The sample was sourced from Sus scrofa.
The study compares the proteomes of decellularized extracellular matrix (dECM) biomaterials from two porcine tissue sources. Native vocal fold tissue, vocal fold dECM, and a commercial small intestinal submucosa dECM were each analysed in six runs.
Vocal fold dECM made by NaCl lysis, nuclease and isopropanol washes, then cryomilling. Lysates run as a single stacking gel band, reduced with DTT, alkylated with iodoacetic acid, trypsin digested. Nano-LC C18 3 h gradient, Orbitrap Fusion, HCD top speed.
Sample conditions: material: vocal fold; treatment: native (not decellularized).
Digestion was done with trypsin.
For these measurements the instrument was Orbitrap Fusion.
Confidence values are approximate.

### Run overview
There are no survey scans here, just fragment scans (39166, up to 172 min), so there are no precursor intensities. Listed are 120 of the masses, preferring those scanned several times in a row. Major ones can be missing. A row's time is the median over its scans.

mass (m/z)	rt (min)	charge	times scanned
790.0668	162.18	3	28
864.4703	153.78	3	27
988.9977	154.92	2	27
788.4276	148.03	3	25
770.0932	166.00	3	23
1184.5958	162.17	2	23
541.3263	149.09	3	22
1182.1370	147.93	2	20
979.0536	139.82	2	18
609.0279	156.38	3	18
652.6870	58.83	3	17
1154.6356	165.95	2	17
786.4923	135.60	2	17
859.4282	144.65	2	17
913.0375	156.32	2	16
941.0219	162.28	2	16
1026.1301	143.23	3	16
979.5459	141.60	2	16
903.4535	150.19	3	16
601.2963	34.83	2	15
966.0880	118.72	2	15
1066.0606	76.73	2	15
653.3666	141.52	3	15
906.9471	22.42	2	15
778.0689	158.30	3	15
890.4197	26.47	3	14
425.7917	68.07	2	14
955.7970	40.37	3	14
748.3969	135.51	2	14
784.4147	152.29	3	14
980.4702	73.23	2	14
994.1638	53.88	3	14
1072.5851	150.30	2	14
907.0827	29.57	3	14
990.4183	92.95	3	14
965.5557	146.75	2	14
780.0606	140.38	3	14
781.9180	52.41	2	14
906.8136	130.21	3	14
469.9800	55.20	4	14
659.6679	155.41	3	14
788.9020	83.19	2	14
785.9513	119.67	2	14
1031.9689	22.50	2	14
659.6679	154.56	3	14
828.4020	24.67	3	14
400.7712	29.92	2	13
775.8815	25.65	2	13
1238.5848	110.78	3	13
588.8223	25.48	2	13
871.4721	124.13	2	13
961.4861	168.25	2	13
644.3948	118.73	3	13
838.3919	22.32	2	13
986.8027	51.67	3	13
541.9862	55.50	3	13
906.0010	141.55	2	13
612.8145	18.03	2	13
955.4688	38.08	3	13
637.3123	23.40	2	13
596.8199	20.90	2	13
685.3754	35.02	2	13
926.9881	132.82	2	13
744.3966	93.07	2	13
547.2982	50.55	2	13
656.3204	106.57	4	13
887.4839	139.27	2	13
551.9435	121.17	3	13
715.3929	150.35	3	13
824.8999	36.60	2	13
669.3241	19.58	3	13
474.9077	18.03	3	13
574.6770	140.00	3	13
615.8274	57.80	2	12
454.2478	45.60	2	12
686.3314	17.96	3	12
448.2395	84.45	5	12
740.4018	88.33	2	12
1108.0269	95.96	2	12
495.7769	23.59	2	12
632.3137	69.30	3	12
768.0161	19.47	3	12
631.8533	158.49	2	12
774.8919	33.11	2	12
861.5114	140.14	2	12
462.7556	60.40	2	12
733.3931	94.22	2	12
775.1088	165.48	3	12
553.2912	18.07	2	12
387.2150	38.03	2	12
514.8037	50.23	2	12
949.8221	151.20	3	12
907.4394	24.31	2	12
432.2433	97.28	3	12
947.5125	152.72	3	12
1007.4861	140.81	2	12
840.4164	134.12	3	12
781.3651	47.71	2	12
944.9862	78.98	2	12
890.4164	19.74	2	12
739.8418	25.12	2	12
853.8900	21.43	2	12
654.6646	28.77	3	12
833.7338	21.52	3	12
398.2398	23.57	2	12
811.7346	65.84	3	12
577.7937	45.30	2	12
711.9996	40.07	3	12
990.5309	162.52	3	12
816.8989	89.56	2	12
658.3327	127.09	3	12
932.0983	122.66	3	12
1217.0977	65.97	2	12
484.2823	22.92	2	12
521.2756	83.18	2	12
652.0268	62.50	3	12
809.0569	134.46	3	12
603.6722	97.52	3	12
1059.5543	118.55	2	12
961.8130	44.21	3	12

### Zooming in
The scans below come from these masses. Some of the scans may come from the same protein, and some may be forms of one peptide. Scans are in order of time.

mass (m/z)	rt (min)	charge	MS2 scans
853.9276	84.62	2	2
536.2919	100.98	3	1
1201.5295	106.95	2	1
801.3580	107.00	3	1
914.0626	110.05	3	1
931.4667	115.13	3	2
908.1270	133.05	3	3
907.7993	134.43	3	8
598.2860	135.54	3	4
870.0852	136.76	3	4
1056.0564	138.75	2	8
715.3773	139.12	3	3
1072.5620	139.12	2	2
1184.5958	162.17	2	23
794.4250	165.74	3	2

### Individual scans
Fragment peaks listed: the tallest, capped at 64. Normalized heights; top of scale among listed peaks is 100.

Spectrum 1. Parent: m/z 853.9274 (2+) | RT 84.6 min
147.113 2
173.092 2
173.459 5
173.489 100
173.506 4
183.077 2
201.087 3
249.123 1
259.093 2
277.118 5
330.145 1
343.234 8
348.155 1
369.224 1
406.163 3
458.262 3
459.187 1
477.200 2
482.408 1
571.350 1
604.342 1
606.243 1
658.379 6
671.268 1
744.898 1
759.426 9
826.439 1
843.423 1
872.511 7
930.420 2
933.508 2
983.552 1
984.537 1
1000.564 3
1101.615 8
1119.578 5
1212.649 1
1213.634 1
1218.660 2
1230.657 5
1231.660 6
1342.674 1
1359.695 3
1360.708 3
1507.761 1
Annotation:
147.113	y1
343.234	y3
458.262	y4
571.350	y5
658.379	y6
759.426	y7
872.511	y8
1000.564	y9
1101.615	y10
1230.657	y11
1359.695	y12
201.087	b2
348.155	b3
477.200	b4
606.243	b5
983.552	y9-NH3
1212.649	y11-H2O
1213.634	y11-NH3
1342.674	y12-NH3
183.077	b2-H2O
330.145	b3-H2O
459.187	b4-H2O
930.420	b8-H2O
173.092	a2
406.163	internal FEE
1231.660	y11 13C
1360.708	y12 13C
Suggested sequence: EAFEETQLTSLDPVK, near certain, 99%
From: Pyridoxine-5'-phosphate oxidase (PNPO, A0A4X1UJ47)

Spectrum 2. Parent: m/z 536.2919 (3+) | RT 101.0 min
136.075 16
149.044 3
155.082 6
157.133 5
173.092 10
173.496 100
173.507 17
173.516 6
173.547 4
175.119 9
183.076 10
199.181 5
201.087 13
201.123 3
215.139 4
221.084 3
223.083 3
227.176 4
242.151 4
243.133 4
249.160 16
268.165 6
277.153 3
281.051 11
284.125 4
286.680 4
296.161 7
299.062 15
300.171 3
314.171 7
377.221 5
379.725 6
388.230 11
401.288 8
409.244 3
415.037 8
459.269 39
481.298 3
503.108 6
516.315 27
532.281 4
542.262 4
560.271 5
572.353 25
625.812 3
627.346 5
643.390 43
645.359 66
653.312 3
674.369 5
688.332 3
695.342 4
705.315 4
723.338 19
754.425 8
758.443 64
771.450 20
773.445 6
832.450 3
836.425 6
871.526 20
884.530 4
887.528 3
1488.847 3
Annotation:
175.119	y1
388.230	y3
459.269	y4
572.353	y5
286.680	y5²⁺
643.390	y6
771.450	y7
884.530	y8
277.153	b2
560.271	b5
723.338	b6
836.425	b7
754.425	y7-NH3
542.262	b5-H2O
249.160	a2
532.281	a5
695.342	a6
268.165	internal LGP
284.125	internal GPE
136.075	Y immonium
Suggested sequence: YLGPEYLQAIANVR, near certain, 99%
From: Inhibitor of carbonic anhydrase (INHCA, Q29545)

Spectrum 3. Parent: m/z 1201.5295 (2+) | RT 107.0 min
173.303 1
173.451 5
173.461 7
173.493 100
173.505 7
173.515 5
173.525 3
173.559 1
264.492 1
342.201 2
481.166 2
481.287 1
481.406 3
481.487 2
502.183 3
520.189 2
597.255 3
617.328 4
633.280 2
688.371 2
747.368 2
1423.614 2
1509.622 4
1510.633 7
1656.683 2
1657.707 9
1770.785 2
Annotation:
617.328	y5
688.371	y6
1509.622	y13
1656.683	y14
520.189	b5
633.280	b6
502.183	b5-H2O
1510.633	y13 13C
Suggested sequence: SSTEDLLFSDDTEC(cm)LANLQDK, very likely, 90%
From: Inhibitor of carbonic anhydrase (INHCA, Q29545)

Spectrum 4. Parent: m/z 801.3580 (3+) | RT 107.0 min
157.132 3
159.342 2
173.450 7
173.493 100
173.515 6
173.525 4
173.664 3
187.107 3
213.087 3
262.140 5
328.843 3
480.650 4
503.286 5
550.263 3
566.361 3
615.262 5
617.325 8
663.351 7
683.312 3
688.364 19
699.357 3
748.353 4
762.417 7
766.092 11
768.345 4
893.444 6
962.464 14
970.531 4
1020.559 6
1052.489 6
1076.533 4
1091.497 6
Annotation:
262.140	y2
503.286	y4
617.325	y5
688.364	y6
962.464	y8
1091.497	y9
615.262	b6-H2O
Suggested sequence: SSTEDLLFSDDTEC(cm)LANLQDK, very likely, 90%
From: Inhibitor of carbonic anhydrase (INHCA, Q29545)

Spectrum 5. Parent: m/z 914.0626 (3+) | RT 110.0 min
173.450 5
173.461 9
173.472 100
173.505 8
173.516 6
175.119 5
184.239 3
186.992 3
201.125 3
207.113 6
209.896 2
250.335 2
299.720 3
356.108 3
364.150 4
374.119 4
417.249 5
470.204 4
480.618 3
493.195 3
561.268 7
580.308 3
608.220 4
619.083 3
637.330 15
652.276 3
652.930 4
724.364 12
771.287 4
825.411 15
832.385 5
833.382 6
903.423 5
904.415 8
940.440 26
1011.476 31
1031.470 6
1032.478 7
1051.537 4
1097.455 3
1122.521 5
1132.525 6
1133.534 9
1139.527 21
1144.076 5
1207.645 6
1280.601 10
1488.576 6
Annotation:
175.119	y1
417.249	y3
580.308	y4
637.330	y5
724.364	y6
825.411	y7
940.440	y8
1011.476	y9
1139.527	y10
364.150	b3
493.195	b4
608.220	b5
771.287	b6
1488.576	b13
1122.521	y10-NH3
561.268	y10-H2O²⁺
904.415	y16-H2O²⁺
1097.455	b10-H2O
207.113	a2
201.125	internal SL
356.108	internal EED-H2O
374.119	internal EED
Suggested sequence: AYEEDYGSSLEEDIQADTSGYLER, near certain, 99%
From: Annexin (A0A8D1EG71)
Probably co-isolated: TLAFLFTGAAGADAEAGGGK (2+, m/z 912.96): y10 832.385, y11 903.423, y13 1031.470, y14 1132.525

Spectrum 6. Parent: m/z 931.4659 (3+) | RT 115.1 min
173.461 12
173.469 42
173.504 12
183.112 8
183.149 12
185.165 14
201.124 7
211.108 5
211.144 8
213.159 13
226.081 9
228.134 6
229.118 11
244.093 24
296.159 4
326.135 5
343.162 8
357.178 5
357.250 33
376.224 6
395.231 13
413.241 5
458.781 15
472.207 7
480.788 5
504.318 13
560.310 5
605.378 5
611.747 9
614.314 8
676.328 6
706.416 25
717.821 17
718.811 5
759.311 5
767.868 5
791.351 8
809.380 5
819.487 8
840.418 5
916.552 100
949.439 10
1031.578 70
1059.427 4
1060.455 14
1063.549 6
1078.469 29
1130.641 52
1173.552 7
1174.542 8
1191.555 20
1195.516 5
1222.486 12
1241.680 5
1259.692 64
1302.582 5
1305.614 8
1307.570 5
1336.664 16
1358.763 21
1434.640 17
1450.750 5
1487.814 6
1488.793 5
Annotation:
357.250	y3
504.318	y4
605.378	y5
706.416	y6
819.487	y7
916.552	y8
458.781	y8²⁺
1031.578	y9
1130.641	y10
1259.692	y11
1358.763	y12
1487.814	y13
213.159	b2
376.224	b3
676.328	b6
791.351	b7
949.439	b9
1078.469	b10
1191.555	b11
1305.614	b12
1434.640	b13
1241.680	y11-H2O
1060.455	b10-H2O
1173.552	b11-H2O
1174.542	b11-NH3
185.165	a2
183.149	internal PI-CO
201.124	internal EV-CO
211.108	internal EV-H2O
211.144	internal PI
226.081	internal NE-H2O
228.134	internal IN
229.118	internal EV
244.093	internal NE
343.162	internal NEV
357.178	internal EIN
413.241	internal PITT
472.207	internal NEVE
560.310	internal PITTF
Suggested sequence: IVYN(deam)NADGTEINEVEVDPITTFPLK, toss-up, 50%; IVYNN(deam)ADGTEINEVEVDPITTFPLK, toss-up, 45%
From: Collagen alpha-1(XIV) chain (A0A480NIR7)

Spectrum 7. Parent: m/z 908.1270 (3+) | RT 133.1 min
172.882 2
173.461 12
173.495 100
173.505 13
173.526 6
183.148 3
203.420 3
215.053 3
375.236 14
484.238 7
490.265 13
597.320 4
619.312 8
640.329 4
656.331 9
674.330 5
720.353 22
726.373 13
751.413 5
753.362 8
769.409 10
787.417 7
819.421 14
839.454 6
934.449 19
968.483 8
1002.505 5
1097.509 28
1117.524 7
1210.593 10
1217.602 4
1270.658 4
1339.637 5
Annotation:
375.236	y3
490.265	y4
619.312	y5
720.353	y6
819.421	y7
934.449	y8
1097.509	y9
1210.593	y10
1339.637	y11
968.483	y17²⁺
674.330	b7
787.417	b8
1270.658	b13
656.331	b7-H2O
769.409	b8-H2O
484.238	internal PIASD
Suggested sequence: GTETTLALPIASDLELYDVTEN(deam)SLR, near certain, 98%
From: Collagen alpha-1(XIV) chain (A0A480NIR7)

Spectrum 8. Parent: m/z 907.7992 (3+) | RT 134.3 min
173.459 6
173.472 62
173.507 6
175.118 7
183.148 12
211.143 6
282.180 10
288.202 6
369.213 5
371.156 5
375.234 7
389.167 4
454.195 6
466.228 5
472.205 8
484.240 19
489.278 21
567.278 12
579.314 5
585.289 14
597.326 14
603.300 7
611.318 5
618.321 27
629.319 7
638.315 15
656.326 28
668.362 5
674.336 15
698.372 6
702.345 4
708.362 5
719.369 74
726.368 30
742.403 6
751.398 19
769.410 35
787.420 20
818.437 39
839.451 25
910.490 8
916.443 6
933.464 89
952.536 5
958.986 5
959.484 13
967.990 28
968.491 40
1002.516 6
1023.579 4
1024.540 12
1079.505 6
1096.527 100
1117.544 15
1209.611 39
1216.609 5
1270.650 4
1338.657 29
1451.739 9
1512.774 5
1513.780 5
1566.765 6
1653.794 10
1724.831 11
Against scan 7, this peptide measures about 0.98 Da lighter. Recurring here: scan 7's b7, b8, b13 and y3. Shifted by that mass: that scan's y4 to 489.278, y5 to 618.321, y6 to 719.369, y7 to 818.437, y8 to 933.464.
Annotation:
175.118	y1
288.202	y2
375.234	y3
489.278	y4
618.321	y5
719.369	y6
818.437	y7
933.464	y8
1096.527	y9
1209.611	y10
1338.657	y11
1451.739	y12
726.368	y12²⁺
1566.765	y13
1653.794	y14
1724.831	y15
967.990	y17²⁺
1024.540	y18²⁺
389.167	b4
603.300	b6
674.336	b7
787.420	b8
1270.650	b13
1512.774	b15
702.345	y6-NH3
916.443	y8-NH3
1079.505	y9-NH3
958.986	y17-H2O²⁺
959.484	y17-NH3²⁺
371.156	b4-H2O
472.205	b5-H2O
585.289	b6-H2O
656.326	b7-H2O
769.410	b8-H2O
183.148	internal LP-CO
211.143	internal LP
282.180	internal ALP
369.213	internal PIAS
484.240	internal PIASD
597.326	internal PIASDL
968.491	y17²⁺ 13C
1513.780	b15 13C
Suggested sequence: GTETTLALPIASDLELYDVTENSLR, near certain, 99%
From: Collagen alpha-1(XIV) chain (A0A480NIR7)

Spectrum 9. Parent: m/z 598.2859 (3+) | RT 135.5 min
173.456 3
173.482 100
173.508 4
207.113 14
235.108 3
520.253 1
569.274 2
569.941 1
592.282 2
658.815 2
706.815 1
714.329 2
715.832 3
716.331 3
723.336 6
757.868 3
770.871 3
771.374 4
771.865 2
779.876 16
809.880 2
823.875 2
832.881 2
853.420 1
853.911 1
Annotation:
658.815	y12²⁺
723.336	y13²⁺
779.876	y14²⁺
520.253	y14³⁺
853.420	y15²⁺
569.274	y15³⁺
235.108	b2
714.329	y13-H2O²⁺
770.871	y14-H2O²⁺
771.374	y14-NH3²⁺
207.113	a2
592.282	precursor-H2O³⁺
Suggested sequence: SFLENLVTAFNVGSEK, carrying a calcium ion in place of two protons (+37.947 Da) at an undetermined site, toss-up, 40%; something else, toss-up, 60%
From: Collagen alpha-1(XIV) chain (A0A480NIR7), if the peptide is right

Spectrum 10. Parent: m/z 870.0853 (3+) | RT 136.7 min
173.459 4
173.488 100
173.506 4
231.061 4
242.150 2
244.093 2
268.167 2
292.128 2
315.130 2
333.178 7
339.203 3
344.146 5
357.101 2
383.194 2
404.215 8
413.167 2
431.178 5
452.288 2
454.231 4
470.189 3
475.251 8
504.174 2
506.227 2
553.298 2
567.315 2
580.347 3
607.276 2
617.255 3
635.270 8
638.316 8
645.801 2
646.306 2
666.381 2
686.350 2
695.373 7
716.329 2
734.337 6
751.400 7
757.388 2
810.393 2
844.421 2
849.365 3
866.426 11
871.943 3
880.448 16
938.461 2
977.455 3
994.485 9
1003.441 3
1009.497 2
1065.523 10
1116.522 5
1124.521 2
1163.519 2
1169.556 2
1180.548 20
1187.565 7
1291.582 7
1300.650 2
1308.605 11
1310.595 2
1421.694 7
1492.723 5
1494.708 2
Annotation:
333.178	y3
404.215	y4
475.251	y5
638.316	y6
751.400	y7
866.426	y8
994.485	y9
1065.523	y10
1180.548	y11
1308.605	y12
1421.694	y13
1492.723	y14
880.448	y17²⁺
231.061	b2
344.146	b3
431.178	b4
635.270	b6
734.337	b7
849.365	b8
1003.441	b10
1116.522	b11
1187.565	b12
1300.650	b13
977.455	y9-NH3
1163.519	y11-NH3
1291.582	y12-NH3
645.801	y12-H2O²⁺
871.943	y17-NH3²⁺
413.167	b4-H2O
470.189	b5-H2O
617.255	b6-H2O
716.329	b7-H2O
1169.556	b12-H2O
607.276	a6
242.150	internal LQ
244.093	internal QD
268.167	internal PGL
292.128	internal SGF
315.130	internal QDA
339.203	internal PGLA
383.194	internal DPGL
452.288	internal PGLAL
580.347	internal PGLALQ
646.306	y12-H2O²⁺ 13C
Suggested sequence: DDLSGFVDPGLALQDAQDLYAAGEK, near certain, 99%
From: Annexin (A0A8D1EG71)

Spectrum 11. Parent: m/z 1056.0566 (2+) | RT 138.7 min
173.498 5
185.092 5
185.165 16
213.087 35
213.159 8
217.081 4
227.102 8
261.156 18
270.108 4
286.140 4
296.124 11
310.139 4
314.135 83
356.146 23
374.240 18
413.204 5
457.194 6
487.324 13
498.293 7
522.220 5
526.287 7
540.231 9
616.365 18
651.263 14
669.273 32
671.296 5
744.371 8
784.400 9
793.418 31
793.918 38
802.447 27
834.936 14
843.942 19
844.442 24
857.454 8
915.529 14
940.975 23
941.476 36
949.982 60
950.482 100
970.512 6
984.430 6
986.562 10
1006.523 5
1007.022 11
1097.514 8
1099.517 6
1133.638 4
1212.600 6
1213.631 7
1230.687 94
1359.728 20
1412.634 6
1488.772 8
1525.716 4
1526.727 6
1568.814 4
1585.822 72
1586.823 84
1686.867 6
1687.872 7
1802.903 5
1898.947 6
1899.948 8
Annotation:
261.156	y2
374.240	y3
487.324	y4
616.365	y5
802.447	y6
915.529	y7
986.562	y8
1133.638	y9
1230.687	y10
1359.728	y11
1488.772	y12
1585.822	y13
793.418	y13²⁺
1686.867	y14
843.942	y14²⁺
1898.947	y16
949.982	y16²⁺
1006.523	y17²⁺
213.159	b2
526.287	b5
1568.814	y13-NH3
834.936	y14-H2O²⁺
940.975	y16-H2O²⁺
941.476	y16-NH3²⁺
185.165	a2
498.293	a5
185.092	internal PD-CO
213.087	internal PD
217.081	internal DT
227.102	internal PE
296.124	internal PDT-H2O
314.135	internal PDT
356.146	internal PEE
457.194	internal TPEE
540.231	internal PDTPE
669.273	internal PDTPEE
744.371	internal PFALWE
793.918	y13²⁺ 13C
844.442	y14²⁺ 13C
950.482	y16²⁺ 13C
1586.823	y13 13C
1687.872	y14 13C
1899.948	y16 13C
Suggested sequence: VLPDTPEEPFALWEILNK, near certain, 99%
From: Collagen alpha-1(XIV) chain (A0A480NIR7)

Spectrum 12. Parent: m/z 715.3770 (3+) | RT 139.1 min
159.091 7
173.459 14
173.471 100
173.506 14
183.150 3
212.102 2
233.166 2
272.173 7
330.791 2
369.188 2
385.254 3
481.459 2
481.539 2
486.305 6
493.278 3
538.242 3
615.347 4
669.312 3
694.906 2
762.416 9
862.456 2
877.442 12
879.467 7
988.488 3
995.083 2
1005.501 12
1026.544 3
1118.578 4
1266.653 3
Annotation:
272.173	y2
385.254	y3
486.305	y4
615.347	y5
762.416	y6
877.442	y7
1005.501	y8
1118.578	y9
879.467	b8
1026.544	b9
369.188	b3-H2O
862.456	b8-NH3
493.278	internal PNAPI
159.091	W immonium
Suggested sequence: LSWPNAPIFIQDFETLPR, near certain, 99%
From: von Willebrand factor (VWF, Q28833)

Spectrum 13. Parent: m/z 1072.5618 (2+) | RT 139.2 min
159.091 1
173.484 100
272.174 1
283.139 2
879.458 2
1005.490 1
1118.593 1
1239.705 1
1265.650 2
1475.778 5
The same neutral mass as scan 12, in a different charge state and at about the same time. Shared peaks include that scan's b8, y2, y8 and y9.
Annotation:
272.174	y2
1005.490	y8
1118.593	y9
1265.650	y10
1475.778	y12
879.458	b8
159.091	W immonium
Suggested sequence: LSWPNAPIFIQDFETLPR, very likely, 90%
From: von Willebrand factor (VWF, Q28833)

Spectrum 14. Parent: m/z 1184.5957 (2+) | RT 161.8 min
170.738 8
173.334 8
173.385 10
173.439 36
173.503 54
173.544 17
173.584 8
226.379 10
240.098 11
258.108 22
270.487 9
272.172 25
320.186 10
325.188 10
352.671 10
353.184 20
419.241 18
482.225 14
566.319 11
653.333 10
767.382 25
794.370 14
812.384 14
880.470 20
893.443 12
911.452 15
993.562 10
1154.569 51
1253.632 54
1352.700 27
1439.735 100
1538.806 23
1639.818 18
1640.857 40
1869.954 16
Annotation:
272.172	y2
419.241	y3
653.333	y5
767.382	y6
880.470	y7
993.562	y8
1154.569	y9
1253.632	y10
1352.700	y11
1439.735	y12
1538.806	y13
258.108	b2
240.098	b2-H2O
353.184	b3-H2O
482.225	b4-H2O
812.384	b7-H2O
911.452	b8-H2O
Suggested sequence: EQLETQTVSVVC(cm)LLNSFFPR, near certain, 99%
From: Ig-like domain-containing protein (A0A4X1W4H6)

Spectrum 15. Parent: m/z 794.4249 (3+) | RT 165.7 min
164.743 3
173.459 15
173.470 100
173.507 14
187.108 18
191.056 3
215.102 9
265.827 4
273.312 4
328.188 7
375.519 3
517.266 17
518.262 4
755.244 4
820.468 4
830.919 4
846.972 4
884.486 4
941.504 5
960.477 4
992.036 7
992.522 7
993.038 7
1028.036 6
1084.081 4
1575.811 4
Annotation:
517.266	y5
941.504	y17²⁺
992.036	y18²⁺
1084.081	y20²⁺
215.102	b2
328.188	b3
884.486	b9
846.972	y15-NH3²⁺
187.108	a2
Suggested sequence: DVLATN(deam)GVIHFIDELLIPDSAK, toss-up, 50%; something else, toss-up, 50%
From: Transforming growth factor-beta-induced protein ig-h3 (TGFBI, O11780), if the peptide is right

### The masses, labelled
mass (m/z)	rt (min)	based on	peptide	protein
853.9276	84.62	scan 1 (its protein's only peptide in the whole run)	EAFEETQLTSLDPVK	PNPO (rests on one peptide)
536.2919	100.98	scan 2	YLGPEYLQAIANVR	INHCA
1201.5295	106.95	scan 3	SSTEDLLFSDDTEC(cm)LANLQDK	INHCA
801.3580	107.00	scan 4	SSTEDLLFSDDTEC(cm)LANLQDK	INHCA
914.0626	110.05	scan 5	AYEEDYGSSLEEDIQADTSGYLER	Annexin (A0A8D1EG71)
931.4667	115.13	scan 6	IVYN(deam)NADGTEINEVEVDPITTFPLK (site uncertain)	Collagen alpha-1(XIV) chain (A0A480NIR7)
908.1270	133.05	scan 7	GTETTLALPIASDLELYDVTEN(deam)SLR	Collagen alpha-1(XIV) chain (A0A480NIR7)
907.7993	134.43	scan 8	GTETTLALPIASDLELYDVTENSLR	Collagen alpha-1(XIV) chain (A0A480NIR7)
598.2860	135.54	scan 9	SFLENLVTAFNVGSEK with a calcium ion in place of two protons (+37.947 Da) (unlocalised) (only a guess)	Collagen alpha-1(XIV) chain (A0A480NIR7), if the peptide is right
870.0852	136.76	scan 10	DDLSGFVDPGLALQDAQDLYAAGEK	Annexin (A0A8D1EG71)
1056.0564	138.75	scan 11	VLPDTPEEPFALWEILNK	Collagen alpha-1(XIV) chain (A0A480NIR7)
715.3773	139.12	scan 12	LSWPNAPIFIQDFETLPR	VWF
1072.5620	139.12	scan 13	LSWPNAPIFIQDFETLPR	VWF
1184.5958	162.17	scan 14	EQLETQTVSVVC(cm)LLNSFFPR	Ig-like domain-containing protein (A0A4X1W4H6)
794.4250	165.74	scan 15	DVLATN(deam)GVIHFIDELLIPDSAK (only a guess)	TGFBI, if the peptide is right

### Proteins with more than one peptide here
- Scans 2, 3 and 4: 2 peptides of Inhibitor of carbonic anhydrase (INHCA, Q29545). These scans cover residues 649-669 and 675-688 of its 704 residues.
- Scans 5 and 10: 2 peptides of Annexin (A0A8D1EG71). These scans cover residues 134-157 and 168-192 of its 327 residues.
- Scans 6, 7, 8 and 11: 3 peptides of Collagen alpha-1(XIV) chain (A0A480NIR7). These scans cover residues 436-460, 567-591 and 1294-1311 of its 1796 residues. Scan 9 may belong here too.